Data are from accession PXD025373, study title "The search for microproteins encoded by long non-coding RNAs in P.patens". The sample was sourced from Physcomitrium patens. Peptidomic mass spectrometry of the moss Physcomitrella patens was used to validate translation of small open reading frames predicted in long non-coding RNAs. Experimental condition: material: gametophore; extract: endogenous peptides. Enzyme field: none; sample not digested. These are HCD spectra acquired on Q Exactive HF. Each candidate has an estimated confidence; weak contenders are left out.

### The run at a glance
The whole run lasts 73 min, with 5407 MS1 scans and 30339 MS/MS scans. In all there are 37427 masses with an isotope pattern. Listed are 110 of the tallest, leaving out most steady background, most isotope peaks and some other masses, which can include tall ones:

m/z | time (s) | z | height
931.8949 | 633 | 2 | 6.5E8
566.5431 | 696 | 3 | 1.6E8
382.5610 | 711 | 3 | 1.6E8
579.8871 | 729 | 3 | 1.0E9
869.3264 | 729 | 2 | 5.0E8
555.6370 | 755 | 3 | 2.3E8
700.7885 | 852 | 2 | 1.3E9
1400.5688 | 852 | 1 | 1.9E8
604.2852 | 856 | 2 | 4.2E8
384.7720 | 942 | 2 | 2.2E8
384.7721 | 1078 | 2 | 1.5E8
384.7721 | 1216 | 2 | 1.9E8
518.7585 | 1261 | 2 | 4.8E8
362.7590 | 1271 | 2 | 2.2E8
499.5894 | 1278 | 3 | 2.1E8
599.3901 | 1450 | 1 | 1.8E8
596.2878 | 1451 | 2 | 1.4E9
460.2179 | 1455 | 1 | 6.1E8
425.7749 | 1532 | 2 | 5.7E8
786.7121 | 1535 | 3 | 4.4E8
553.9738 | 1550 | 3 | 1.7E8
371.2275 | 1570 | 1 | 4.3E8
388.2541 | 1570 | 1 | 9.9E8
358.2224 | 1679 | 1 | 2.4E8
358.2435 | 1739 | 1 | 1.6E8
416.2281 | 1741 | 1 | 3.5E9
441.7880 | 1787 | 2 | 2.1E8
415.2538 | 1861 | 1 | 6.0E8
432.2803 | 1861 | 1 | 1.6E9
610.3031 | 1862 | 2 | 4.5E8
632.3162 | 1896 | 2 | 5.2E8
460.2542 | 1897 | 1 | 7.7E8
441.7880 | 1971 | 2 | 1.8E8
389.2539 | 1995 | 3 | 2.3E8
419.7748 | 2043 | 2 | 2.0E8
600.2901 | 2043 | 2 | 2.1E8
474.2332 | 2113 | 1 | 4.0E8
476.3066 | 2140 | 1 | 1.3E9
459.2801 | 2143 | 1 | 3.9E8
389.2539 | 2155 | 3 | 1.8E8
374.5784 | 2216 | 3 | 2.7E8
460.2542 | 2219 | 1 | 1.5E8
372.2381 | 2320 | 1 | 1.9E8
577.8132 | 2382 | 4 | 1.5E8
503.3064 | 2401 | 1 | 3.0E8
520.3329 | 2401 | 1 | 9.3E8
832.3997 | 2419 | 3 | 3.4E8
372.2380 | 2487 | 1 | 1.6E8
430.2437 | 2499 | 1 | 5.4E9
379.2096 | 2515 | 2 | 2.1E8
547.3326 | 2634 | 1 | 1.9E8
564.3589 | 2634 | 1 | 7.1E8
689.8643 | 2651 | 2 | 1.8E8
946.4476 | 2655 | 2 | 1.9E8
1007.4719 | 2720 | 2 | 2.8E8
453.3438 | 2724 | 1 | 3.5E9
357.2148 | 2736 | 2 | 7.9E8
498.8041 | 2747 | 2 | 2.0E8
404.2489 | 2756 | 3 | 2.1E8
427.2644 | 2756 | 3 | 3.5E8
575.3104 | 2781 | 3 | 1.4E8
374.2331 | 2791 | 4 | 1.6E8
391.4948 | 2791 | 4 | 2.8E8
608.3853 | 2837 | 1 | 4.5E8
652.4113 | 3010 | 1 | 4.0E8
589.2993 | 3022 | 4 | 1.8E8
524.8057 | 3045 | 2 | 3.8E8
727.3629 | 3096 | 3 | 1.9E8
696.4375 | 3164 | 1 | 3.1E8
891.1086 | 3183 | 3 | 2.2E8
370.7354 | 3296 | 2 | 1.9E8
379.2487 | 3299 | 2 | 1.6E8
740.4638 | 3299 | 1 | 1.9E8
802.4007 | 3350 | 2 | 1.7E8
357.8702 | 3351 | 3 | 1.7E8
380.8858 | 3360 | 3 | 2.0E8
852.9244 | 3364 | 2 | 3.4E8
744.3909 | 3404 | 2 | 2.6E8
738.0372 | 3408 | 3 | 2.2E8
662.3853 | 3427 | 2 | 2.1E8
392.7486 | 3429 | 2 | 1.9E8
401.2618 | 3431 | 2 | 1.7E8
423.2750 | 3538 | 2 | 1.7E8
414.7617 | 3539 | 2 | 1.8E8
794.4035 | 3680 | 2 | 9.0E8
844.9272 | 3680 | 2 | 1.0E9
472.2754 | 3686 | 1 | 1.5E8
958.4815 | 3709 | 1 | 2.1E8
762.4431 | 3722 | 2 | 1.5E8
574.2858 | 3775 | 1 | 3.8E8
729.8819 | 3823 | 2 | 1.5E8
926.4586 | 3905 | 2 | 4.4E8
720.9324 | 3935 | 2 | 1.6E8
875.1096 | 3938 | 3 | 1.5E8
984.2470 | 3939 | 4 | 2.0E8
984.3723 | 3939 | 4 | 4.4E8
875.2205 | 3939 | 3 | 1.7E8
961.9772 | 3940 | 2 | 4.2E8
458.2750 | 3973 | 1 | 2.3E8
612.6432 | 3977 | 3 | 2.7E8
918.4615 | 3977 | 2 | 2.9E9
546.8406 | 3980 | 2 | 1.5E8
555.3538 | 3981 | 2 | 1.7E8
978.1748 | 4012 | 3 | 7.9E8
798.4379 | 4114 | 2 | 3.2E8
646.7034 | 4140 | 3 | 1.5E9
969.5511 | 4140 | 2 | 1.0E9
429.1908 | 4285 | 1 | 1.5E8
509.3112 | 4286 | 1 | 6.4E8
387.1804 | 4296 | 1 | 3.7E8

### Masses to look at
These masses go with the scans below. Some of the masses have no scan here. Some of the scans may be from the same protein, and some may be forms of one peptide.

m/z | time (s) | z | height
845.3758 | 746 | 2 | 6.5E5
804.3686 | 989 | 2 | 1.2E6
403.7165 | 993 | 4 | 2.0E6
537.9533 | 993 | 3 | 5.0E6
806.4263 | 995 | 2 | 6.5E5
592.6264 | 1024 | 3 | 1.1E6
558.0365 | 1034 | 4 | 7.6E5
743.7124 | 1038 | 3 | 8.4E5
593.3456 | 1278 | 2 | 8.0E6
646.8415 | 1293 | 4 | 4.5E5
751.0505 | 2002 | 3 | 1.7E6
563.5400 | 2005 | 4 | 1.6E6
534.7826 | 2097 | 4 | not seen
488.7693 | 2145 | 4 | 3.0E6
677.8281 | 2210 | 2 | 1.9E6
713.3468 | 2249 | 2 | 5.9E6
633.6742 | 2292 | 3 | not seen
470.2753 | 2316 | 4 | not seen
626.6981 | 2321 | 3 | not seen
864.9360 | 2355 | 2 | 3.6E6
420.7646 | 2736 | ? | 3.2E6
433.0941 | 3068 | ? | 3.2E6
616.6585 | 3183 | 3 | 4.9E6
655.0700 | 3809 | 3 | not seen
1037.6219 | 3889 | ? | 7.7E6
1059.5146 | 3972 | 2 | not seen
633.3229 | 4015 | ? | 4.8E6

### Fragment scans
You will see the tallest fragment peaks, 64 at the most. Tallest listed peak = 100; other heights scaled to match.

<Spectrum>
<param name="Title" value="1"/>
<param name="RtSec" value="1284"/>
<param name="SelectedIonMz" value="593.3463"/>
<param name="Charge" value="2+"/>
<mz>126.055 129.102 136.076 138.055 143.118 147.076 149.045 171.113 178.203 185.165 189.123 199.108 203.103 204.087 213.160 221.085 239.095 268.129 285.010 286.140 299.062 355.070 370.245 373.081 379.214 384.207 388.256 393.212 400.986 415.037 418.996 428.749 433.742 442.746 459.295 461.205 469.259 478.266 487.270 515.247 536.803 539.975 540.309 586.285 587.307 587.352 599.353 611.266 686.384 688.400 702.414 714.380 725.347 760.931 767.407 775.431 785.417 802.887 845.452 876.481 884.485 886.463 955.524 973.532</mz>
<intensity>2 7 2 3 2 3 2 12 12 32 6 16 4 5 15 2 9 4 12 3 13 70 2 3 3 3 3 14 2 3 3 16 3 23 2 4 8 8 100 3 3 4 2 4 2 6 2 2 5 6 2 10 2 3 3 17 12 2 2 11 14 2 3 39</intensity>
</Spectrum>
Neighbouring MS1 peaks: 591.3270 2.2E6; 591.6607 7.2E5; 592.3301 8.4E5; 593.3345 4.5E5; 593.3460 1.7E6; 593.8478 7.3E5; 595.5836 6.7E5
Candidates:
1) IVPTSTGAAKAVA: confident
From: Glyceraldehyde-3-phosphate dehydrogenase (LOC112277549, A0A7I4D6D0)
Fragment assignments:
| m/z | ion |
|---|---|
| 171.11 | y_2-H2O |
| 185.17 | a_2 |
| 189.12 | y_2 |
| 199.11 | int(PT) |
| 213.16 | b_2 |
| 268.13 | int(PTS-H2O) |
| 286.14 | int(PTS) |
| 370.25 | y_4-H2O |
| 379.21 | y_9-H2O++ |
| 388.26 | y_4 |
| 459.30 | y_5 |
| 478.27 | y_11-H2O++ |
| 487.27 | y_11++ |
| 515.25 | int(PTSTGA) |
| 536.80 | y_12++ |
| 540.31 | b_12-NH3++ |
| 587.35 | y_7 |
| 688.40 | y_8 |
| 775.43 | y_9 |
| 876.48 | y_10 |
| 955.52 | y_11-H2O |
| 973.53 | y_11 |

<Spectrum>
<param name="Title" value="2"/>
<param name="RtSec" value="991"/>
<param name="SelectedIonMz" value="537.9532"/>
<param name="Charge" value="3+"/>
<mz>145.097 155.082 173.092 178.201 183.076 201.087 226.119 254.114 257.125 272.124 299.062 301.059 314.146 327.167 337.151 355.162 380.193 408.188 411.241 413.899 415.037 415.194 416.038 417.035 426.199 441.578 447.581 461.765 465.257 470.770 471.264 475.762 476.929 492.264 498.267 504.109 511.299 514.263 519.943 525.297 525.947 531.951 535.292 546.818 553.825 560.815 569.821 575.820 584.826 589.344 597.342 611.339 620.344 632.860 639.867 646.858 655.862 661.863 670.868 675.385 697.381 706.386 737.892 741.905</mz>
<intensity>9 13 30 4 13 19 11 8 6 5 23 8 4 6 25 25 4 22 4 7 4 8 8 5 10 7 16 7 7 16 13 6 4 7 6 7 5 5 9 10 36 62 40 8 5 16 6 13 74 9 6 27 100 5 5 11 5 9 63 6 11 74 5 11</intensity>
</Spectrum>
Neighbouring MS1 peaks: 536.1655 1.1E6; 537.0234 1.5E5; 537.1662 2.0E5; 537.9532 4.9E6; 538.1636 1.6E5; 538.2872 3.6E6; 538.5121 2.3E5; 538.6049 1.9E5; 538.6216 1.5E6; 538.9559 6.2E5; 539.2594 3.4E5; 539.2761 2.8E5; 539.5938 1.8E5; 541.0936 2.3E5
Candidates:
1) EAATAVEARKAVTGHT: confident
From: Sucrose synthase (LOC112272772, A0A2K1IXD6)
Fragment assignments:
| m/z | ion |
|---|---|
| 173.09 | a_2 |
| 183.08 | b_2-H2O |
| 201.09 | b_2 |
| 254.11 | b_3-H2O |
| 257.13 | y_2 |
| 272.12 | b_3 |
| 314.15 | y_3 |
| 355.16 | b_4-H2O |
| 415.19 | y_4 |
| 426.20 | b_5-H2O |
| 447.58 | y_13+++ |
| 461.77 | y_9-H2O++ |
| 470.77 | y_9++ |
| 514.26 | y_5 |
| 531.95 | precursor-H2O+++ |
| 535.29 | y_10++ |
| 575.82 | y_11-H2O++ |
| 584.83 | y_11++ |
| 611.34 | y_12-H2O++ |
| 620.34 | y_12++ |
| 661.86 | y_13-H2O++ |
| 670.87 | y_13++ |
| 697.38 | y_14-H2O++ |
| 706.39 | y_14++ |
| 737.89 | b_15-H2O++ |
| 741.91 | y_15++ |

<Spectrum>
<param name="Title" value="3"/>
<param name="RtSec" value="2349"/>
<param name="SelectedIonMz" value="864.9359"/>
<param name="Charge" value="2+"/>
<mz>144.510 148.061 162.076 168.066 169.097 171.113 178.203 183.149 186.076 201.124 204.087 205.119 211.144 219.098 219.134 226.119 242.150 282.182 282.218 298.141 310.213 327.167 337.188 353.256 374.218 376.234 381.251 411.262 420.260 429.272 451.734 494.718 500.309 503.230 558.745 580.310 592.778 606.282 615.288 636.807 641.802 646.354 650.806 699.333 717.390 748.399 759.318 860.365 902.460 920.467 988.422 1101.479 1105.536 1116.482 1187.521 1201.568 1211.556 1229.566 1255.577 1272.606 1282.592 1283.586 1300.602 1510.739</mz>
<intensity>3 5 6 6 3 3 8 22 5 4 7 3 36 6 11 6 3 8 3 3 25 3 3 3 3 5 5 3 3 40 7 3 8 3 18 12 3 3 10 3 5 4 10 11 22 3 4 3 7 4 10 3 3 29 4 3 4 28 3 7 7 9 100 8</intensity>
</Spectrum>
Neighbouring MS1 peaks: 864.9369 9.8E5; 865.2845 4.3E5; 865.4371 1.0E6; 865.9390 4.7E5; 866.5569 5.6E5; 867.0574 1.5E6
Candidates:
1) KAGEEEDTGAQIAPIVT: confident
From: RanBD1 domain-containing protein (LOC112277925, A9TF05)
Fragment assignments:
| m/z | ion |
|---|---|
| 169.10 | int(AP) |
| 183.15 | int(PI-CO) |
| 201.12 | y_2-H2O |
| 211.14 | int(PI) |
| 219.13 | y_2 |
| 242.15 | int(QI) |
| 282.18 | int(IAP) |
| 310.21 | int(PIV) |
| 381.25 | int(APIV) |
| 411.26 | y_4-H2O |
| 429.27 | y_4 |
| 494.72 | b_10++ |
| 500.31 | y_5 |
| 558.75 | b_11++ |
| 606.28 | b_12-H2O++ |
| 615.29 | b_12++ |
| 641.80 | b_13-H2O++ |
| 650.81 | b_13++ |
| 699.33 | b_14++ |
| 759.32 | b_7 |
| 860.37 | b_8 |
| 988.42 | b_10 |
| 1116.48 | b_11 |
| 1201.57 | a_12 |
| 1211.56 | b_12-H2O |
| 1229.57 | b_12 |
| 1272.61 | a_13 |
| 1282.59 | b_13-H2O |
| 1283.59 | b_13-NH3 |
| 1300.60 | b_13 |
| 1510.74 | b_15 |

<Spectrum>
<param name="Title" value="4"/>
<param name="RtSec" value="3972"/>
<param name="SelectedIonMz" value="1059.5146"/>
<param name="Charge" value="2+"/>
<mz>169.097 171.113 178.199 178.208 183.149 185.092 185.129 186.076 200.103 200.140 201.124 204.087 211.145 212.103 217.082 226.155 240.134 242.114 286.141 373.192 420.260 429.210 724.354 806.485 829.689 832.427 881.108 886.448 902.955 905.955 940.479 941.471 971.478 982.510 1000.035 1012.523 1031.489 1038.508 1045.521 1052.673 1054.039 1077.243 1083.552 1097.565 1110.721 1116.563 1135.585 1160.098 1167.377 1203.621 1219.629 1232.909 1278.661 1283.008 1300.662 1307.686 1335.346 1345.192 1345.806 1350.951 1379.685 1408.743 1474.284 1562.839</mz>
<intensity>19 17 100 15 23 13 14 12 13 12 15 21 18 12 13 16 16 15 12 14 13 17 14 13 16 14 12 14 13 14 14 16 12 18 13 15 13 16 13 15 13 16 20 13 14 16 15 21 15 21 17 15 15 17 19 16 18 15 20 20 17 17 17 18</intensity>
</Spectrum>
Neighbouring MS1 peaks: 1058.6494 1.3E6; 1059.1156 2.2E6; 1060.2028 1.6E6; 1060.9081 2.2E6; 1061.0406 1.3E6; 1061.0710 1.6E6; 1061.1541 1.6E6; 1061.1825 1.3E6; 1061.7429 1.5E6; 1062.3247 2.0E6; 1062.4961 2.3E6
Candidates: unassigned

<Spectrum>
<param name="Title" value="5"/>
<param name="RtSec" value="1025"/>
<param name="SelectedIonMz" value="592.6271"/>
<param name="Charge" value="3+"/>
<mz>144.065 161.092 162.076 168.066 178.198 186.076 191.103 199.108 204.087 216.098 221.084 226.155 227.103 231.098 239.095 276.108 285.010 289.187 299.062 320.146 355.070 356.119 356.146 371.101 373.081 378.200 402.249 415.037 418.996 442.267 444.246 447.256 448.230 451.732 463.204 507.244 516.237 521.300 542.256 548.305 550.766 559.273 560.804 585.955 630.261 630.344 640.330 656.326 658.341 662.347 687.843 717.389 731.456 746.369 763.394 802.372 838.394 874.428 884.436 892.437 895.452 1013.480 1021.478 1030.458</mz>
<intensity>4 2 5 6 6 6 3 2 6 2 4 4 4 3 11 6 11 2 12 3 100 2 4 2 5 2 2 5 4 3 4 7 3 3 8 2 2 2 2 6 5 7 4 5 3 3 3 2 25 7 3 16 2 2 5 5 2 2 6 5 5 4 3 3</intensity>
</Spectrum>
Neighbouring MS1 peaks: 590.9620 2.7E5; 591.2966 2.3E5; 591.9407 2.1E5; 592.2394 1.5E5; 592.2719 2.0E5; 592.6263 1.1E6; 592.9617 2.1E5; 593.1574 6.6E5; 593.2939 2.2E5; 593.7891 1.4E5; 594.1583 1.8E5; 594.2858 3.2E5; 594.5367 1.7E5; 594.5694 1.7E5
Candidates:
1) TDKVDVPEETNTGTKAA: confident
From: RanBD1 domain-containing protein (LOC112277925, A9TF05)
Fragment assignments:
| m/z | ion |
|---|---|
| 161.09 | y_2 |
| 289.19 | y_3 |
| 356.15 | int(PEE) |
| 378.20 | b_7++ |
| 442.27 | int(KVDV) |
| 444.25 | b_4 |
| 447.26 | y_5 |
| 507.24 | b_9++ |
| 548.31 | y_6 |
| 550.77 | y_11-H2O++ |
| 559.27 | b_5 |
| 630.34 | a_6 |
| 640.33 | b_6-H2O |
| 658.34 | b_6 |
| 662.35 | y_7 |
| 746.37 | y_8-NH3 |
| 763.39 | y_8 |
| 874.43 | y_9-H2O |
| 884.44 | b_8 |
| 892.44 | y_9 |
| 1013.48 | b_9 |
| 1021.48 | y_10 |

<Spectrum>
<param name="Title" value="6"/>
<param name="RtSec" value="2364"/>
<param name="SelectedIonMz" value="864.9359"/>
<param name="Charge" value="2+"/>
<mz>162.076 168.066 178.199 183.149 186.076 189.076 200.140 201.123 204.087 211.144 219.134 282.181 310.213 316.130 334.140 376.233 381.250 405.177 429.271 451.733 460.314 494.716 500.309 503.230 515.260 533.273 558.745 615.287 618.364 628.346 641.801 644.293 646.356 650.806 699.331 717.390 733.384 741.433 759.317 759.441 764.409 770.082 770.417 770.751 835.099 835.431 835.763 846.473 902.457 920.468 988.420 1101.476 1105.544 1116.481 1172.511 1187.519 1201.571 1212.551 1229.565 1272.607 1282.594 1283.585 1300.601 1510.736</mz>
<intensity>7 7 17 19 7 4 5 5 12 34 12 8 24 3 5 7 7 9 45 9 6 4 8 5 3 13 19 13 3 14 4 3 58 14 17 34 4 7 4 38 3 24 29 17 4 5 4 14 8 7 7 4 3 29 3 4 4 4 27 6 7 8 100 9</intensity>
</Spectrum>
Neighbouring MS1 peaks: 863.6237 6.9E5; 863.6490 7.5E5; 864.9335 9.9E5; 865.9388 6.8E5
Same precursor as scan 3 and at about the same time. Recurring here: scan 3's b_12++, b_13, b_13++, b_14++, b_15, y_2, y_4 and y_5.
Candidates:
1) KAGEEEDTGAQIAPIVT: confident
From: RanBD1 domain-containing protein (LOC112277925, A9TF05)
Fragment assignments:
| m/z | ion |
|---|---|
| 183.15 | int(PI-CO) |
| 200.14 | b_2 |
| 201.12 | y_2-H2O |
| 211.14 | int(PI) |
| 219.13 | y_2 |
| 282.18 | int(IAP) |
| 310.21 | int(PIV) |
| 381.25 | int(APIV) |
| 429.27 | y_4 |
| 494.72 | b_10++ |
| 500.31 | y_5 |
| 558.75 | b_11++ |
| 615.29 | b_12++ |
| 641.80 | b_13-H2O++ |
| 644.29 | b_6 |
| 650.81 | b_13++ |
| 699.33 | b_14++ |
| 759.32 | b_7 |
| 988.42 | b_10 |
| 1116.48 | b_11 |
| 1201.57 | a_12 |
| 1229.57 | b_12 |
| 1272.61 | a_13 |
| 1282.59 | b_13-H2O |
| 1283.59 | b_13-NH3 |
| 1300.60 | b_13 |
| 1510.74 | b_15 |

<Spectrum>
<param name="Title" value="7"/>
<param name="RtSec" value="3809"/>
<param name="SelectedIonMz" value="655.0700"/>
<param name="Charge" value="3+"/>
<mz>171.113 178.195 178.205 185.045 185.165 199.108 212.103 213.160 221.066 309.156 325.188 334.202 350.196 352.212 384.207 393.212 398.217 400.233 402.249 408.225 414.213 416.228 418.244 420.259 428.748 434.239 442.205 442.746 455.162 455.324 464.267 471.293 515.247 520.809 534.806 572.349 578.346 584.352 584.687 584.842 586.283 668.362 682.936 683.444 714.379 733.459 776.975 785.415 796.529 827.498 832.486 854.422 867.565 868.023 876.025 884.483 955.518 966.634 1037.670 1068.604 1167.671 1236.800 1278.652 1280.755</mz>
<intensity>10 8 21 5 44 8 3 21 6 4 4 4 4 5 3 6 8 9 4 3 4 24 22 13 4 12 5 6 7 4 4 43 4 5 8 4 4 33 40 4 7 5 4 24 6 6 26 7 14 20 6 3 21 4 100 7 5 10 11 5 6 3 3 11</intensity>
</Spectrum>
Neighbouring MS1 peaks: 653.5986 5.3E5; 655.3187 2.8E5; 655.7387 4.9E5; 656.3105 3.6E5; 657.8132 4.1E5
Relative to scan 1, this peptide measures about 777.51 Da heavier. Recurring here: that scan's b_2. Moved by the same mass, divided by the ion's charge: that scan's y_2 to 966.63 (y_9 here), y_5 to 1236.80 (y_12 here), y_11++ to 876.03 (y_18++ here).
Candidates:
1) IVPTSTGAAKAVALVLPNLK: confident
From: Glyceraldehyde-3-phosphate dehydrogenase (LOC112277549, A0A7I4D6D0)
Fragment assignments:
| m/z | ion |
|---|---|
| 171.11 | int(AV) |
| 185.17 | a_2 |
| 199.11 | int(PT) |
| 212.10 | int(PN) |
| 213.16 | b_2 |
| 325.19 | int(LPN) |
| 471.29 | y_4 |
| 515.25 | int(PTSTGA) |
| 584.35 | y_18+++ |
| 584.69 | y_18+++ M+1 |
| 682.94 | y_14++ |
| 683.44 | y_6 |
| 733.46 | y_15++ |
| 776.98 | y_16++ |
| 796.53 | y_7 |
| 827.50 | y_17++ |
| 867.57 | y_8 |
| 876.03 | y_18++ |
| 966.63 | y_9 |
| 1037.67 | y_10 |
| 1167.67 | b_13 |
| 1236.80 | y_12 |
| 1280.76 | b_14 |

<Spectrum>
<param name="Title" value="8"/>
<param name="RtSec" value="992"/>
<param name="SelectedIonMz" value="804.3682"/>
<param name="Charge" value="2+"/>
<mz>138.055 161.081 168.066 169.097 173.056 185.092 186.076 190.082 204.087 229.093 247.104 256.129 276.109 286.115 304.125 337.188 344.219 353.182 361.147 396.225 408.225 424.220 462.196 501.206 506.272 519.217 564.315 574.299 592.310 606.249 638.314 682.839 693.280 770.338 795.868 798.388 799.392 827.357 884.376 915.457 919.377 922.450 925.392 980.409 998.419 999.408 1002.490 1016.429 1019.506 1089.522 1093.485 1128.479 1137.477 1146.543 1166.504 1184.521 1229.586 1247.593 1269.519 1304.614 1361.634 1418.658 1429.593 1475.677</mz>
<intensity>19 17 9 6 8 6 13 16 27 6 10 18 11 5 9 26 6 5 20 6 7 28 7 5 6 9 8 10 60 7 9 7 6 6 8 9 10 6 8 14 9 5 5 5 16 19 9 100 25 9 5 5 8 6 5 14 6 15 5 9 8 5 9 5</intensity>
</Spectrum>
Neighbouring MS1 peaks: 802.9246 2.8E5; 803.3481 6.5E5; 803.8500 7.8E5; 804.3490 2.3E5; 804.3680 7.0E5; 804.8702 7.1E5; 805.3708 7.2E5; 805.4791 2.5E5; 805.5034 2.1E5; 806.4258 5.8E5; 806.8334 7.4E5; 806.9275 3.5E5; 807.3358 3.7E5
Candidates:
1) SPAPAPAPPESSGTGGGGN: confident
From: RING-type E3 ubiquitin transferase (LOC112280423, A0A2K1KUA4)
Fragment assignments:
| m/z | ion |
|---|---|
| 169.10 | int(PA) |
| 173.06 | y_2-NH3 |
| 185.09 | b_2 |
| 190.08 | y_2 |
| 229.09 | y_3-H2O |
| 247.10 | y_3 |
| 256.13 | b_3 |
| 286.12 | y_4-H2O |
| 304.13 | y_4 |
| 337.19 | int(PAPA) |
| 353.18 | b_4 |
| 361.15 | y_5 |
| 396.23 | a_5 |
| 424.22 | b_5 |
| 462.20 | y_6 |
| 501.21 | y_7-H2O |
| 519.22 | y_7 |
| 564.32 | a_7 |
| 574.30 | b_7-H2O |
| 592.31 | b_7 |
| 606.25 | y_8 |
| 693.28 | y_9 |
| 915.46 | b_10 |
| 919.38 | y_11 |
| 998.42 | y_12-H2O |
| 999.41 | y_12-NH3 |
| 1002.49 | b_11 |
| 1016.43 | y_12 |
| 1089.52 | b_12 |
| 1146.54 | b_13 |
| 1166.50 | y_14-H2O |
| 1184.52 | y_14 |
| 1229.59 | b_14-H2O |
| 1247.59 | b_14 |
| 1304.61 | b_15 |
| 1361.63 | b_16 |
| 1418.66 | b_17 |
| 1475.68 | b_18 |

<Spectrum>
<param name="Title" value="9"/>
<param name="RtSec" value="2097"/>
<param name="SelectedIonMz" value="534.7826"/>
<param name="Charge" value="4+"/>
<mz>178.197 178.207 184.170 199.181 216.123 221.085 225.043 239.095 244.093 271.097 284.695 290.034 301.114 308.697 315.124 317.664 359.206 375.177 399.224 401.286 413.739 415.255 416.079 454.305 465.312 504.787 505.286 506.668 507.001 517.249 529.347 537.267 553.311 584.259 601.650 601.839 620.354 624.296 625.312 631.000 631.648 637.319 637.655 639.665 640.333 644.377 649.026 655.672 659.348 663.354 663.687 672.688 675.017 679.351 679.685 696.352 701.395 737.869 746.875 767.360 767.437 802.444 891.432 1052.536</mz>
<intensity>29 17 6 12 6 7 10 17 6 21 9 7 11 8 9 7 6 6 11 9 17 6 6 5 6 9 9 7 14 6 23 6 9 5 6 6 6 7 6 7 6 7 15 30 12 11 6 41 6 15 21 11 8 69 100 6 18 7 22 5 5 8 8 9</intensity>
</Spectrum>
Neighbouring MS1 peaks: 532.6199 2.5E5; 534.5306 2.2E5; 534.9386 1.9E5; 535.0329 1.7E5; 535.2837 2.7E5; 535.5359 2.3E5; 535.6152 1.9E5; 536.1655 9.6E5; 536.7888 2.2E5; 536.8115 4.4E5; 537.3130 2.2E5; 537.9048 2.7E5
Candidates:
1) IIKGTMTTTHSYTGDQRLL: confident
From: Glyceraldehyde-3-phosphate dehydrogenase (LOC112277549, A0A7I4D6D0)
Fragment assignments:
| m/z | ion |
|---|---|
| 199.18 | a_2 |
| 401.29 | y_3 |
| 529.35 | y_4 |
| 637.32 | y_17+++ |
| 637.66 | y_17+++ M+1 |
| 644.38 | b_6 |
| 675.02 | y_18+++ |
| 696.35 | y_12++ |
| 701.40 | y_6 |
| 737.87 | b_14-H2O++ |
| 746.88 | b_14++ |
| 802.44 | y_7 |
| 891.43 | y_16++ |
| 1052.54 | y_9 |

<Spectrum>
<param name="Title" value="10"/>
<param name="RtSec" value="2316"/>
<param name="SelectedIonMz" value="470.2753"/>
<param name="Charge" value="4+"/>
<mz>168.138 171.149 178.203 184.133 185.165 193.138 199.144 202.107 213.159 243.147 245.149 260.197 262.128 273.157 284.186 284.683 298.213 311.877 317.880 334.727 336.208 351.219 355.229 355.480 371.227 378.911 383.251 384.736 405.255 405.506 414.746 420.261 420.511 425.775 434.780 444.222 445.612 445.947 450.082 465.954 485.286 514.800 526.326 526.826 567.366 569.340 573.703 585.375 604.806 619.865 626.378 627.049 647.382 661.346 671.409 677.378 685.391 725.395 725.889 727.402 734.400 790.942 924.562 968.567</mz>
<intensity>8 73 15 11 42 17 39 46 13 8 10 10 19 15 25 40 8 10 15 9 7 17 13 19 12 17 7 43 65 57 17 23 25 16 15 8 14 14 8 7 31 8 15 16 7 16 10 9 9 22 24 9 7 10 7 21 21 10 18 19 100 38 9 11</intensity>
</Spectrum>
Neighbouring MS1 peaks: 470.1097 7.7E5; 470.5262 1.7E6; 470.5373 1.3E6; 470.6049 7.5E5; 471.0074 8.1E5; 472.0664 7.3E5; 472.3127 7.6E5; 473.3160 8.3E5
Candidates:
1) VVVINDTGGVKQASHLLK: fairly confident
From: Glyceraldehyde-3-phosphate dehydrogenase (LOC112277549, A0A7I4D6D0)
Fragment assignments:
| m/z | ion |
|---|---|
| 171.15 | a_2 |
| 199.14 | b_2 |
| 260.20 | y_2 |
| 298.21 | b_3 |
| 569.34 | y_11++ |
| 619.87 | y_12++ |
| 677.38 | y_13++ |
| 725.40 | y_14-H2O++ |
| 725.89 | y_14-NH3++ |
| 734.40 | y_14++ |
| 790.94 | y_15++ |
| 924.56 | y_8 |

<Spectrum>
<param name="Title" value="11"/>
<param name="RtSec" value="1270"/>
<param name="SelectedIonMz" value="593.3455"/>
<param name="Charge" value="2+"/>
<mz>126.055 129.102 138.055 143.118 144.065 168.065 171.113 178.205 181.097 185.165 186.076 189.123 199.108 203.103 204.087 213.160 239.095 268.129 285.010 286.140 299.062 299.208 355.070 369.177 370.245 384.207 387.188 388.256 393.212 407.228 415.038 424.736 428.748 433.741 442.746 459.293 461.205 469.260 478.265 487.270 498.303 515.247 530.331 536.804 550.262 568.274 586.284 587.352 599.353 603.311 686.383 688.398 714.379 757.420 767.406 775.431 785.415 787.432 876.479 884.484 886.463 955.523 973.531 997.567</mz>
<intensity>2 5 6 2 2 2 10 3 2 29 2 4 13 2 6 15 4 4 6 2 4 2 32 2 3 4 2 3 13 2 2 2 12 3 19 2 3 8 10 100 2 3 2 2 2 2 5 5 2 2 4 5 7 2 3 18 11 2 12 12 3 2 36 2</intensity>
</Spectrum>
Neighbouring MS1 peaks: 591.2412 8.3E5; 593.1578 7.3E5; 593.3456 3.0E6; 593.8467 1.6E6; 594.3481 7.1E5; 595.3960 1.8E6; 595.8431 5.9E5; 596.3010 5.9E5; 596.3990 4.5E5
The same precursor as scan 1 and at about the same time. The peaks in common include scan 1's y_5, y_7, y_8, y_9, y_10, y_11, y_11++ and y_12++.
Candidates:
1) IVPTSTGAAKAVA: confident
From: Glyceraldehyde-3-phosphate dehydrogenase (LOC112277549, A0A7I4D6D0)
Fragment assignments:
| m/z | ion |
|---|---|
| 171.11 | y_2-H2O |
| 181.10 | int(PT-H2O) |
| 185.17 | a_2 |
| 189.12 | y_2 |
| 199.11 | int(PT) |
| 213.16 | b_2 |
| 268.13 | int(PTS-H2O) |
| 286.14 | int(PTS) |
| 299.21 | int(KAV) |
| 370.25 | y_4-H2O |
| 387.19 | int(PTST) |
| 388.26 | y_4 |
| 459.29 | y_5 |
| 478.27 | y_11-H2O++ |
| 487.27 | y_11++ |
| 515.25 | int(PTSTGA) |
| 530.33 | y_6 |
| 536.80 | y_12++ |
| 587.35 | y_7 |
| 688.40 | y_8 |
| 757.42 | y_9-H2O |
| 775.43 | y_9 |
| 876.48 | y_10 |
| 955.52 | y_11-H2O |
| 973.53 | y_11 |
| 997.57 | b_11 |

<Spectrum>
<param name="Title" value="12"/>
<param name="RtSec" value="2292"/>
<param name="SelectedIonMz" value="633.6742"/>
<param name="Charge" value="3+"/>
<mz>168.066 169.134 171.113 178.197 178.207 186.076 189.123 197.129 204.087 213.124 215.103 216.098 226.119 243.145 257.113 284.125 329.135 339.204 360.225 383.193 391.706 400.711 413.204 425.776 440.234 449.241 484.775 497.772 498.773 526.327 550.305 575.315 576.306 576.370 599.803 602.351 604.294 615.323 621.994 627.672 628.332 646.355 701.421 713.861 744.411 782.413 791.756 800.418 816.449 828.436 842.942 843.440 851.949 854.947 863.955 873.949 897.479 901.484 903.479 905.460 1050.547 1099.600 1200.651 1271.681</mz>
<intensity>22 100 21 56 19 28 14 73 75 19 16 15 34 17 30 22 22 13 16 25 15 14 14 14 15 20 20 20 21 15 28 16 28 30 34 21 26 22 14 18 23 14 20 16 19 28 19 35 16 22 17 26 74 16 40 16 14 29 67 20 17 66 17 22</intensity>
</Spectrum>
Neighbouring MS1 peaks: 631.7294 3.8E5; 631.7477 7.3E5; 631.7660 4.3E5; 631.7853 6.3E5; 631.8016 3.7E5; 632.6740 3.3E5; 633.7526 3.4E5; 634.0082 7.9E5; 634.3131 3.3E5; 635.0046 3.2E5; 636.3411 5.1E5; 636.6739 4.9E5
Candidates:
1) PVTDSKATPVSDVELNKV: confident
From: Nitrate transporter (NRT2;3, Q76C04)
Fragment assignments:
| m/z | ion |
|---|---|
| 169.13 | a_2 |
| 197.13 | b_2 |
| 215.10 | int(DV) |
| 243.15 | int(NK) |
| 360.23 | y_3 |
| 391.71 | b_8-H2O++ |
| 400.71 | b_8++ |
| 413.20 | b_4 |
| 440.23 | b_9-H2O++ |
| 449.24 | b_9++ |
| 498.77 | b_10++ |
| 550.31 | y_10++ |
| 599.80 | b_12++ |
| 602.35 | y_5 |
| 627.67 | precursor-H2O+++ |
| 628.33 | b_6 |
| 701.42 | y_6 |
| 713.86 | b_14++ |
| 782.41 | b_8-H2O |
| 800.42 | b_8 |
| 816.45 | y_7 |
| 842.94 | y_16-H2O++ |
| 843.44 | y_16-NH3++ |
| 851.95 | y_16++ |
| 901.48 | y_17++ |
| 903.48 | y_8 |
| 1099.60 | y_10 |
| 1200.65 | y_11 |
| 1271.68 | y_12 |

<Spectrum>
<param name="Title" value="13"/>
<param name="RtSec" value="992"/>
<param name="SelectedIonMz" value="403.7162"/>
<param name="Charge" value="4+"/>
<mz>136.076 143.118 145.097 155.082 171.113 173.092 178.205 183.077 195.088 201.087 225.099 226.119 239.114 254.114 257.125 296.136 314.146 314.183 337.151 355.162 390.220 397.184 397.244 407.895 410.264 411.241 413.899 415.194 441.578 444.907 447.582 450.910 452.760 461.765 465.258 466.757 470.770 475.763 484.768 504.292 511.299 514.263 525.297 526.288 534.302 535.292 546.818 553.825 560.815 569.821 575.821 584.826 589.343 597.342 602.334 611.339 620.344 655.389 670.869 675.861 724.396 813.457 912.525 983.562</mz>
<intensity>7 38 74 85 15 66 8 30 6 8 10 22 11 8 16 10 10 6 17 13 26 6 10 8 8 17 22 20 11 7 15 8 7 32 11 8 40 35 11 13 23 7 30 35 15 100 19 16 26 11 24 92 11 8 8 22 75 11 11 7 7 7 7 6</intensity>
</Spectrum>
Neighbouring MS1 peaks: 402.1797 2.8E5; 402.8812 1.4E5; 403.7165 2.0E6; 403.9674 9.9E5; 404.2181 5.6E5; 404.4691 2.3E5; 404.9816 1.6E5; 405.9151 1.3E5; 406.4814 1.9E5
Same neutral mass as scan 2, at another charge and at about the same time. Recurring here: scan 2's y_4, y_5, y_9++, y_10++, y_11++, y_12++, y_13++ and y_13+++.
Candidates:
1) EAATAVEARKAVTGHT: confident
From: Sucrose synthase (LOC112272772, A0A2K1IXD6)
Fragment assignments:
| m/z | ion |
|---|---|
| 143.12 | int(AV-CO) |
| 171.11 | int(AV) |
| 173.09 | a_2 |
| 183.08 | b_2-H2O |
| 195.09 | int(GH) |
| 201.09 | b_2 |
| 239.11 | y_2-H2O |
| 254.11 | b_3-H2O |
| 257.13 | y_2 |
| 296.14 | y_3-H2O |
| 314.15 | y_3 |
| 314.18 | y_9+++ |
| 355.16 | b_4-H2O |
| 390.22 | y_11+++ |
| 397.18 | y_4-H2O |
| 413.90 | y_12+++ |
| 415.19 | y_4 |
| 447.58 | y_13+++ |
| 461.77 | y_9-H2O++ |
| 470.77 | y_9++ |
| 514.26 | y_5 |
| 526.29 | y_10-H2O++ |
| 535.29 | y_10++ |
| 575.82 | y_11-H2O++ |
| 584.83 | y_11++ |
| 611.34 | y_12-H2O++ |
| 620.34 | y_12++ |
| 670.87 | y_13++ |

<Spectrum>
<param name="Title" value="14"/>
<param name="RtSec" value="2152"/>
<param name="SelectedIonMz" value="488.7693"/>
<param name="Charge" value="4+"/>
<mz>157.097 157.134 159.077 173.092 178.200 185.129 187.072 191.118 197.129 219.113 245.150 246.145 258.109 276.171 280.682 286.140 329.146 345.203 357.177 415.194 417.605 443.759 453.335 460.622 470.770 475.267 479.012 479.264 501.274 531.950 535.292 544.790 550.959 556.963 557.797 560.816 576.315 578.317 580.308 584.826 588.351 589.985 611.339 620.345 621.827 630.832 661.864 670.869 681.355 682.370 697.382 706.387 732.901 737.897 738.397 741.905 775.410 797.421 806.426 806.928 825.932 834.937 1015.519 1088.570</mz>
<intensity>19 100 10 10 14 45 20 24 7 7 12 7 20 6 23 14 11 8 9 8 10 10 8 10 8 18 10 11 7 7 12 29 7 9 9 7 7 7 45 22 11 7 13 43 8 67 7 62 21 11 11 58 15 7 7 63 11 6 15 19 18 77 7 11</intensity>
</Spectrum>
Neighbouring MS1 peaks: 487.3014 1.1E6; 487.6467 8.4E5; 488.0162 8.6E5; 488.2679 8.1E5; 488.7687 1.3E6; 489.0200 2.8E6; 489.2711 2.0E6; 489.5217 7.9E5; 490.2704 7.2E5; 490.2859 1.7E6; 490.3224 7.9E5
Compared with scan 2, this peptide measures about 340.21 Da heavier. The peaks in common include scan 2's y_4, y_9++, y_10++, y_11++, y_13++, y_14++ and y_15++.
Candidates:
1) AIVGEAATAVEARKAVTGHT: confident
From: Sucrose synthase (LOC112272772, A0A2K1IXD6)
Fragment assignments:
| m/z | ion |
|---|---|
| 157.10 | int(VG) |
| 157.13 | a_2 |
| 159.08 | int(TG) |
| 173.09 | int(AT) |
| 185.13 | b_2 |
| 187.07 | int(GE) |
| 258.11 | int(GEA) |
| 286.14 | int(VGE) |
| 329.15 | int(GEAA) |
| 357.18 | int(VGEA) |
| 415.19 | y_4 |
| 470.77 | y_9++ |
| 535.29 | y_10++ |
| 556.96 | y_17+++ |
| 576.32 | y_11-NH3++ |
| 584.83 | y_11++ |
| 589.99 | y_18+++ |
| 611.34 | b_13-H2O++ |
| 620.35 | b_13++ |
| 661.86 | y_13-H2O++ |
| 670.87 | y_13++ |
| 697.38 | y_14-H2O++ |
| 706.39 | y_14++ |
| 732.90 | y_15-H2O++ |
| 741.91 | y_15++ |
| 797.42 | y_16-H2O++ |
| 806.43 | y_16++ |
| 806.93 | y_16++ M+1 |
| 825.93 | y_17-H2O++ |
| 834.94 | y_17++ |

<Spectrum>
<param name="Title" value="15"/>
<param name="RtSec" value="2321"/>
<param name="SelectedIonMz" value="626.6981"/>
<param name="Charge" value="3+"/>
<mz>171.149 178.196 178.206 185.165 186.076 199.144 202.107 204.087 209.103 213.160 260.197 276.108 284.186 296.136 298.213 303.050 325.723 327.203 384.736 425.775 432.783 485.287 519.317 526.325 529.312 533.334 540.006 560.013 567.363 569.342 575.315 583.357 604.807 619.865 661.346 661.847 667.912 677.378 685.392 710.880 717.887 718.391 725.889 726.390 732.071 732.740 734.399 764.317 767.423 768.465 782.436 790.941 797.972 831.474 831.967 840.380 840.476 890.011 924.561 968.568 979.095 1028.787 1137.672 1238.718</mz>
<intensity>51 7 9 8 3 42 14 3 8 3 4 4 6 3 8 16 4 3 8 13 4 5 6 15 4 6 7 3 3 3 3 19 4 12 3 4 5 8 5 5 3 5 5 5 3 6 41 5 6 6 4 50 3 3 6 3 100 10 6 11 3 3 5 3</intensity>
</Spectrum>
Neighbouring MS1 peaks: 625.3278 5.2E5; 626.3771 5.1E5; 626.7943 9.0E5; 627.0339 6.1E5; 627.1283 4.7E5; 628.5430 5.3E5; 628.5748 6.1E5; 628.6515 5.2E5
Same neutral mass as scan 10, at another charge and at about the same time. Shared peaks include that scan's b_3, y_2, y_8, y_11++, y_12++, y_13++, y_14++ and y_15++.
Candidates:
1) VVVINDTGGVKQASHLLK: confident
From: Glyceraldehyde-3-phosphate dehydrogenase (LOC112277549, A0A7I4D6D0)
Fragment assignments:
| m/z | ion |
|---|---|
| 171.15 | a_2 |
| 185.17 | int(VI-CO) |
| 199.14 | b_2 |
| 213.16 | int(VI) |
| 260.20 | y_2 |
| 296.14 | int(ASH) |
| 298.21 | b_3 |
| 327.20 | int(VIN) |
| 569.34 | y_11++ |
| 619.87 | y_12++ |
| 677.38 | y_13++ |
| 725.89 | y_14-NH3++ |
| 726.39 | y_14-NH3++ M+1 |
| 734.40 | y_14++ |
| 782.44 | y_15-NH3++ |
| 790.94 | y_15++ |
| 831.47 | y_16-H2O++ |
| 831.97 | y_16-NH3++ |
| 840.48 | y_16++ |
| 890.01 | y_17++ |
| 924.56 | y_8 |
| 1137.67 | y_11 |
| 1238.72 | y_12 |

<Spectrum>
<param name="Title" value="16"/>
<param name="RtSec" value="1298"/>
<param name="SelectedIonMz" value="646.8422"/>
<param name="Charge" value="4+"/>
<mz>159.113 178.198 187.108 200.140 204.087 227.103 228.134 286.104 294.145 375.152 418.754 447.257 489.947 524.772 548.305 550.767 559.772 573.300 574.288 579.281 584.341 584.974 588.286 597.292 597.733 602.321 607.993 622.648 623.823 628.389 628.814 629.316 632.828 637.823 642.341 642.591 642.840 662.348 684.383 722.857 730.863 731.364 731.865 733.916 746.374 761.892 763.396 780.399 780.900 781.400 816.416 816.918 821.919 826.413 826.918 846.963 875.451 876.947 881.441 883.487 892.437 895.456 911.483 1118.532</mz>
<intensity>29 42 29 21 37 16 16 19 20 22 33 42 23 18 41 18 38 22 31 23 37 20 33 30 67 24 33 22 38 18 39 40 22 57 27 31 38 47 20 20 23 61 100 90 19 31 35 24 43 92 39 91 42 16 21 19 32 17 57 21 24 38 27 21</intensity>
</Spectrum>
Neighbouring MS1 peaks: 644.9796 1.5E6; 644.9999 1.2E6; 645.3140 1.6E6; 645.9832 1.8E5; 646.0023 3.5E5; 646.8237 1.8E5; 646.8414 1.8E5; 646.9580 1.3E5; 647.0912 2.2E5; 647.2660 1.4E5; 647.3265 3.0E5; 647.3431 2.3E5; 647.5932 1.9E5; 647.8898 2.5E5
Against scan 5, this peptide measures about 808.48 Da heavier. The peaks in common include that scan's y_5, y_6, y_7, y_8 and y_9. Moved by the same mass, divided by the ion's charge: that scan's b_9++ to 911.48 (b_16++ here).
Candidates:
1) NLKVEPKTDKVDVPEETNTGTKAA: fairly confident
From: RanBD1 domain-containing protein (LOC112277925, A9TF05)
Fragment assignments:
| m/z | ion |
|---|---|
| 187.11 | y_4-NH3++ |
| 200.14 | a_2 |
| 228.13 | b_2 |
| 447.26 | y_5 |
| 548.31 | y_6 |
| 550.77 | y_11-H2O++ |
| 559.77 | y_11++ |
| 584.34 | b_5 |
| 607.99 | b_16+++ |
| 642.34 | precursor-H2O++++ |
| 642.59 | precursor-NH3++++ |
| 642.84 | precursor-NH3++++ M+1 |
| 662.35 | y_7 |
| 684.38 | b_12++ |
| 733.92 | b_13++ |
| 746.37 | y_8-NH3 |
| 763.40 | y_8 |
| 780.40 | y_15++ |
| 780.90 | y_15++ M+1 |
| 846.96 | b_15++ |
| 892.44 | y_9 |
| 911.48 | b_16++ |
| 1118.53 | y_11 |

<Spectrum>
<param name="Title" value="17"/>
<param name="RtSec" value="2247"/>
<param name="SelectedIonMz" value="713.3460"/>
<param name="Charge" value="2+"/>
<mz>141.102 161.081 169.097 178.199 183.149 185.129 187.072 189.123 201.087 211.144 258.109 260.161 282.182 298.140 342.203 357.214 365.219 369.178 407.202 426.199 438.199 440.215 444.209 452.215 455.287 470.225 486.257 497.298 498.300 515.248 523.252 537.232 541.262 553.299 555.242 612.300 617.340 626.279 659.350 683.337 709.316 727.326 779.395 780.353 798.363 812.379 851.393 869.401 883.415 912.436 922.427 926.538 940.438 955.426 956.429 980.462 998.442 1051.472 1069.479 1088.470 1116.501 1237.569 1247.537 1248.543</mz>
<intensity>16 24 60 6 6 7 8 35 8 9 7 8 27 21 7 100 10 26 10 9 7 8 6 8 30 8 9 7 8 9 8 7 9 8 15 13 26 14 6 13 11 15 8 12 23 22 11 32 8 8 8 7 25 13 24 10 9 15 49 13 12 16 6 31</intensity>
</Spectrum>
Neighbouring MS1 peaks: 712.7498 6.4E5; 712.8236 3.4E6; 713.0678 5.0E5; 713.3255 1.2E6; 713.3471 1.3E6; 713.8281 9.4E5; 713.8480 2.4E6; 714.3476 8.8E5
Candidates:
1) ADAPAEATAAAEPALG: confident
From: 40S ribosomal protein S12 (LOC112293938, A0A2K1J7M8)
Fragment assignments:
| m/z | ion |
|---|---|
| 141.10 | int(AP-CO) |
| 169.10 | int(AP) |
| 185.13 | int(AL) |
| 187.07 | b_2 |
| 189.12 | y_2 |
| 201.09 | int(AE) |
| 258.11 | b_3 |
| 260.16 | y_3 |
| 282.18 | int(PAL) |
| 298.14 | int(PAE) |
| 357.21 | y_4 |
| 369.18 | int(APAE) |
| 426.20 | b_5 |
| 470.23 | int(PAEAT) |
| 486.26 | y_5 |
| 537.23 | b_6-H2O |
| 541.26 | int(PAEATA) |
| 555.24 | b_6 |
| 626.28 | b_7 |
| 709.32 | b_8-H2O |
| 727.33 | b_8 |
| 780.35 | b_9-H2O |
| 798.36 | b_9 |
| 851.39 | b_10-H2O |
| 869.40 | b_10 |
| 922.43 | b_11-H2O |
| 940.44 | b_11 |
| 1051.47 | b_12-H2O |
| 1069.48 | b_12 |
| 1237.57 | b_14 |

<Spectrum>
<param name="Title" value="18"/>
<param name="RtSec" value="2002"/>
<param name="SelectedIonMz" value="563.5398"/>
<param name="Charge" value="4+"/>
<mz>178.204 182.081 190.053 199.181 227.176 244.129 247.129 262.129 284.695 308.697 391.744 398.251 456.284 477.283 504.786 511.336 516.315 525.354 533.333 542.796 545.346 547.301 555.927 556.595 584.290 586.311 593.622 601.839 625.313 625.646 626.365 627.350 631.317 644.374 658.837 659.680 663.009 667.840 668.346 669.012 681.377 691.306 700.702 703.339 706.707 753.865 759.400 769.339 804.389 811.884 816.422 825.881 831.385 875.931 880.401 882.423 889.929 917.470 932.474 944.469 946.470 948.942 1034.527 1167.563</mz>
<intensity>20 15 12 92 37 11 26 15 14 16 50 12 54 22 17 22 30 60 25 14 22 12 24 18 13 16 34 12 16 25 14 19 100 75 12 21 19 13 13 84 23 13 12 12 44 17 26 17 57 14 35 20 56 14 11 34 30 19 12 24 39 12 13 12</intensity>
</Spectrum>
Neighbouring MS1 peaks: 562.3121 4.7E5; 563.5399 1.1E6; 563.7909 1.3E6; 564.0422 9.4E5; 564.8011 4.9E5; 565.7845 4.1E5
Against scan 9, this peptide measures about 115.03 Da heavier. Moved by the same mass, divided by the ion's charge: scan 9's b_14++ to 804.39 (b_15++ here), y_3 to 516.32 (y_4 here), y_6 to 816.42 (y_7 here), y_7 to 917.47 (y_8 here), y_9 to 1167.56 (y_10 here).
Candidates:
1) IIKGTMTTTHSYTGDQRLLD: confident
From: Glyceraldehyde-3-phosphate dehydrogenase (LOC112277549, A0A7I4D6D0)
Fragment assignments:
| m/z | ion |
|---|---|
| 199.18 | a_2 |
| 227.18 | b_2 |
| 247.13 | y_2 |
| 398.25 | int(QRL) |
| 511.34 | int(QRLL) |
| 516.32 | y_4 |
| 542.80 | b_10++ |
| 584.29 | y_10++ |
| 586.31 | b_11++ |
| 626.37 | b_6-H2O |
| 627.35 | b_6-NH3 |
| 631.32 | b_17+++ |
| 658.84 | b_12-H2O++ |
| 667.84 | b_12++ |
| 668.35 | b_12++ M+1 |
| 669.01 | b_18+++ |
| 703.34 | y_12++ |
| 706.71 | b_19+++ |
| 753.87 | y_13++ |
| 759.40 | y_6 |
| 804.39 | b_15++ |
| 816.42 | y_7 |
| 917.47 | y_8 |
| 946.47 | b_17++ |
| 948.94 | y_17++ |
| 1167.56 | y_10 |

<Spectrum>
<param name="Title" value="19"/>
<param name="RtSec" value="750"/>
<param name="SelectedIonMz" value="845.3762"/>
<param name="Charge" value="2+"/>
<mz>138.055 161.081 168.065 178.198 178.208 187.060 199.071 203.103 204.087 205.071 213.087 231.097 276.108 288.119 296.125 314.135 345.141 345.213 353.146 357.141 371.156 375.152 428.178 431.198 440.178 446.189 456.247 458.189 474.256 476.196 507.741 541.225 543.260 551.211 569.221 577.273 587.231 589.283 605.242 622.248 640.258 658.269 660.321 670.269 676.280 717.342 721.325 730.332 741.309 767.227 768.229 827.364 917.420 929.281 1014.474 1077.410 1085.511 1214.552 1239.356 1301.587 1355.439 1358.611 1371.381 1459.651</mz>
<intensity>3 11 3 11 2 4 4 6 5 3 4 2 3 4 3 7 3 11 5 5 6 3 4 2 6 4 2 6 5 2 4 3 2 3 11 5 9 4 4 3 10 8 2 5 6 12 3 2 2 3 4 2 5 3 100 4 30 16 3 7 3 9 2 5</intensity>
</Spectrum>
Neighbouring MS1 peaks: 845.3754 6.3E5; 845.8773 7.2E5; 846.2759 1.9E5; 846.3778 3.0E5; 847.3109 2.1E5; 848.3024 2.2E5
Candidates:
1) ETTGSEAPAEGADEPTK: confident
From: RanBD1 domain-containing protein (LOC112277925, A9TF05)
Fragment assignments:
| m/z | ion |
|---|---|
| 203.10 | a_2 |
| 213.09 | b_2-H2O |
| 231.10 | b_2 |
| 288.12 | int(SEA) |
| 314.14 | b_3-H2O |
| 345.14 | int(GSEA) |
| 345.21 | y_3 |
| 371.16 | b_4-H2O |
| 375.15 | int(TGSE) |
| 456.25 | y_4-H2O |
| 458.19 | b_5-H2O |
| 474.26 | y_4 |
| 476.20 | b_5 |
| 507.74 | y_10++ |
| 541.23 | int(PAEGAD) |
| 543.26 | y_11++ |
| 587.23 | b_6-H2O |
| 589.28 | y_5 |
| 605.24 | b_6 |
| 658.27 | b_7-H2O |
| 660.32 | y_6 |
| 676.28 | b_7 |
| 717.34 | y_7 |
| 721.33 | y_15-H2O++ |
| 730.33 | y_15++ |
| 917.42 | y_9 |
| 1014.47 | y_10 |
| 1085.51 | y_11 |
| 1214.55 | y_12 |
| 1301.59 | y_13 |
| 1358.61 | y_14 |
| 1459.65 | y_15 |

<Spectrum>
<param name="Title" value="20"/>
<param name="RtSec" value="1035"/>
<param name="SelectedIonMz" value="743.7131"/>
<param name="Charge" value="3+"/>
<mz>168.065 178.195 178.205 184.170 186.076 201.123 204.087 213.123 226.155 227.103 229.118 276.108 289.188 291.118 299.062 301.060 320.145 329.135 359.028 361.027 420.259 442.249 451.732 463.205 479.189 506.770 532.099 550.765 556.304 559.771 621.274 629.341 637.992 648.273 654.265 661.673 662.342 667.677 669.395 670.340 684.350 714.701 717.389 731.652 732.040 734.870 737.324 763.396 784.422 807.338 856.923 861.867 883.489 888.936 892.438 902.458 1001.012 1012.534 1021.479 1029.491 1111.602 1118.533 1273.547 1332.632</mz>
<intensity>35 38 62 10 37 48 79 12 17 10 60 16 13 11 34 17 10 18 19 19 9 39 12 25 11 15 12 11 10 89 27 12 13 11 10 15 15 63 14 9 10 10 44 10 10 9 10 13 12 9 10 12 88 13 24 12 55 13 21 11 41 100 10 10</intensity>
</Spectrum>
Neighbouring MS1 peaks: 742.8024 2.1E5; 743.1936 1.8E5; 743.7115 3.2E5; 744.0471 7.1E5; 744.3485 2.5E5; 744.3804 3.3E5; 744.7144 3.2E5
Compared with scan 16, this peptide measures about 355.22 Da lighter. The peaks in common include that scan's y_7, y_8, y_9, y_11 and y_11++. Moved by the same mass, divided by the ion's charge: scan 16's b_5 to 229.12 (b_2 here), b_12++ to 506.77 (b_9++ here), b_13++ to 556.30 (b_10++ here).
Candidates:
1) VEPKTDKVDVPEETNTGTKAA: confident
From: RanBD1 domain-containing protein (LOC112277925, A9TF05)
Fragment assignments:
| m/z | ion |
|---|---|
| 201.12 | a_2 |
| 229.12 | b_2 |
| 289.19 | y_3 |
| 506.77 | b_9++ |
| 550.77 | y_11-H2O++ |
| 556.30 | b_10++ |
| 559.77 | y_11++ |
| 662.34 | y_7 |
| 667.68 | y_19+++ |
| 669.40 | int(PKTDKV) |
| 670.34 | b_6 |
| 763.40 | y_8 |
| 892.44 | y_9 |
| 1001.01 | y_19++ |
| 1012.53 | b_9 |
| 1021.48 | y_10 |
| 1111.60 | b_10 |
| 1118.53 | y_11 |
| 1332.63 | y_13 |

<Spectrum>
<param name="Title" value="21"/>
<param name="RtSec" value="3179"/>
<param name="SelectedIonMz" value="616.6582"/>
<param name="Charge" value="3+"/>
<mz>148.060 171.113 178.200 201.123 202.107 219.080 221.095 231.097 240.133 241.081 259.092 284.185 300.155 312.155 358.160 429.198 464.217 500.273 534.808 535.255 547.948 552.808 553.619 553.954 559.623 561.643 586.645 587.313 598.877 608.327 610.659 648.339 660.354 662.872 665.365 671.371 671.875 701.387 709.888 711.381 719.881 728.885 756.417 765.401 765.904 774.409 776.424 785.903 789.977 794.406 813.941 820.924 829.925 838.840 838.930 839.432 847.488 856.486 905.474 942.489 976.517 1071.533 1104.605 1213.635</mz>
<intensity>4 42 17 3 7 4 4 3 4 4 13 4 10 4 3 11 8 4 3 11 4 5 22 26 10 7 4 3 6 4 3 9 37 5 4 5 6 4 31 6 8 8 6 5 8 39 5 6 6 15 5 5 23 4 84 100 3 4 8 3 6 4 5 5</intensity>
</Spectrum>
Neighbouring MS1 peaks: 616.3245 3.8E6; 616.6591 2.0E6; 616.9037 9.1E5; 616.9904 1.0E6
Candidates: none found
Seems to contain ions of: GIEEVSQKAEKLAKDMA, charge 3, m/z 616.32; its peaks: b_2 171.11, y_2 221.10, b_3 300.16, b_4 429.20, y_4 464.22, y_5 535.26, y_6 648.34, y_8 905.47, b_9 942.49, y_9 976.52, b_10 1071.53, y_10 1104.61

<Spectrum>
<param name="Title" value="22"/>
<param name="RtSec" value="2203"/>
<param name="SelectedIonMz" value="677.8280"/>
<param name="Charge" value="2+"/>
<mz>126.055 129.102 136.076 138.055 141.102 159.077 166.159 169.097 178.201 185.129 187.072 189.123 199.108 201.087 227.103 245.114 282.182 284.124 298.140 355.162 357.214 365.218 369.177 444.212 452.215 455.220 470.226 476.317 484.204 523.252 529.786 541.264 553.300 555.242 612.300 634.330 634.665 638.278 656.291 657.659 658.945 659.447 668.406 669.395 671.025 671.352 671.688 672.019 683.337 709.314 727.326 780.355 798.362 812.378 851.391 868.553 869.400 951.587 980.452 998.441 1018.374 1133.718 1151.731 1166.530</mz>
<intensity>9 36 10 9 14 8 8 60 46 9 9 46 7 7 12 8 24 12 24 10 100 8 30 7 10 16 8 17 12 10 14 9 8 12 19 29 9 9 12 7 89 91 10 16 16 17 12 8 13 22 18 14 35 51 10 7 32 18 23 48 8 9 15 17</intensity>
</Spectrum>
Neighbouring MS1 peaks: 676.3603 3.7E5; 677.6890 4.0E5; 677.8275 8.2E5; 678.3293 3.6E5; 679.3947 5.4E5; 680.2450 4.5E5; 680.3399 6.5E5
Compared with scan 17, this peptide measures about 71.04 Da lighter. Shared peaks include scan 17's y_2 and y_4. Shifted by that mass: that scan's b_3 to 187.07 (b_2 here), b_5 to 355.16 (b_4 here), b_6 to 484.20 (b_5 here), b_7 to 555.24 (b_6 here), b_8 to 656.29 (b_7 here).
Candidates:
1) DAPAEATAAAEPALG: confident
From: 40S ribosomal protein S12 (LOC112293938, A0A2K1J7M8)
Fragment assignments:
| m/z | ion |
|---|---|
| 159.08 | a_2 |
| 187.07 | b_2 |
| 189.12 | y_2 |
| 282.18 | int(PAL) |
| 284.12 | b_3 |
| 298.14 | int(PAE) |
| 355.16 | b_4 |
| 357.21 | y_4 |
| 369.18 | int(APAE) |
| 470.23 | int(PAEAT) |
| 484.20 | b_5 |
| 541.26 | int(PAEATA) |
| 555.24 | b_6 |
| 638.28 | b_7-H2O |
| 656.29 | b_7 |
| 709.31 | b_8-H2O |
| 727.33 | b_8 |
| 780.36 | b_9-H2O |
| 798.36 | b_9 |
| 851.39 | b_10-H2O |
| 869.40 | b_10 |
| 998.44 | b_11 |
| 1166.53 | b_13 |

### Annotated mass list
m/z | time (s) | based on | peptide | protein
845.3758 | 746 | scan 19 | ETTGSEAPAEGADEPTK | RanBD1 domain-containing protein (A9TF05)
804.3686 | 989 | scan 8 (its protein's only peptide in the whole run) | SPAPAPAPPESSGTGGGGN | RING-type E3 ubiquitin transferase (A0A2K1KUA4) (rests on one peptide)
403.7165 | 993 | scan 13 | EAATAVEARKAVTGHT | Sucrose synthase (A0A2K1IXD6)
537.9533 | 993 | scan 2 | EAATAVEARKAVTGHT | Sucrose synthase (A0A2K1IXD6)
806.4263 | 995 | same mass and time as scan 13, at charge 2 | EAATAVEARKAVTGHT | Sucrose synthase (A0A2K1IXD6)
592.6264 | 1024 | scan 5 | TDKVDVPEETNTGTKAA | RanBD1 domain-containing protein (A9TF05)
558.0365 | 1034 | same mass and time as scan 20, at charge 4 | VEPKTDKVDVPEETNTGTKAA | RanBD1 domain-containing protein (A9TF05)
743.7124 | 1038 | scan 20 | VEPKTDKVDVPEETNTGTKAA | RanBD1 domain-containing protein (A9TF05)
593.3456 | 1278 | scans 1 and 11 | IVPTSTGAAKAVA | Glyceraldehyde-3-phosphate dehydrogenase (A0A7I4D6D0)
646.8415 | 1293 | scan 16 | NLKVEPKTDKVDVPEETNTGTKAA | RanBD1 domain-containing protein (A9TF05)
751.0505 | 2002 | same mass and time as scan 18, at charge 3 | IIKGTMTTTHSYTGDQRLLD | Glyceraldehyde-3-phosphate dehydrogenase (A0A7I4D6D0)
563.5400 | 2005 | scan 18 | IIKGTMTTTHSYTGDQRLLD | Glyceraldehyde-3-phosphate dehydrogenase (A0A7I4D6D0)
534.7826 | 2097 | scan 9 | IIKGTMTTTHSYTGDQRLL | Glyceraldehyde-3-phosphate dehydrogenase (A0A7I4D6D0)
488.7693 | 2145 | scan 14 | AIVGEAATAVEARKAVTGHT | Sucrose synthase (A0A2K1IXD6)
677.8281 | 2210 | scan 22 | DAPAEATAAAEPALG | 40S ribosomal protein S12 (A0A2K1J7M8)
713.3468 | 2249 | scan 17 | ADAPAEATAAAEPALG | 40S ribosomal protein S12 (A0A2K1J7M8)
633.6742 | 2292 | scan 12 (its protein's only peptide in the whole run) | PVTDSKATPVSDVELNKV | NRT2;3 (rests on one peptide)
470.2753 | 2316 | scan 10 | VVVINDTGGVKQASHLLK | Glyceraldehyde-3-phosphate dehydrogenase (A0A7I4D6D0)
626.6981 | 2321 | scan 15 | VVVINDTGGVKQASHLLK | Glyceraldehyde-3-phosphate dehydrogenase (A0A7I4D6D0)
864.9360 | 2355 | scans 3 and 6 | KAGEEEDTGAQIAPIVT | RanBD1 domain-containing protein (A9TF05)
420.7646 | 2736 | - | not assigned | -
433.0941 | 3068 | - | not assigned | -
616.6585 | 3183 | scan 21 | not assigned | -
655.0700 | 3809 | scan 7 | IVPTSTGAAKAVALVLPNLK | Glyceraldehyde-3-phosphate dehydrogenase (A0A7I4D6D0)
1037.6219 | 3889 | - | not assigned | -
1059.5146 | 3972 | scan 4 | not assigned | -
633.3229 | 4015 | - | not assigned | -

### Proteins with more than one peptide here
- Scans 1, 7, 9, 10, 11, 15 and 18: 5 peptides of Glyceraldehyde-3-phosphate dehydrogenase (LOC112277549, A0A7I4D6D0). These scans cover residues 129-146, 270-289 and 305-324 of its 436 residues.
- Scans 2, 13 and 14: 2 peptides of Sucrose synthase (LOC112272772, A0A2K1IXD6). These scans cover residues 826-845 of its 845 residues.
- Scans 3, 5, 6, 16, 19 and 20: 5 peptides of RanBD1 domain-containing protein (LOC112277925, A9TF05). These scans cover residues 14-46 and 193-216 of its 216 residues.
- Scans 17 and 22: 2 peptides of 40S ribosomal protein S12 (LOC112293938, A0A2K1J7M8). These scans cover residues 9-24 of its 146 residues.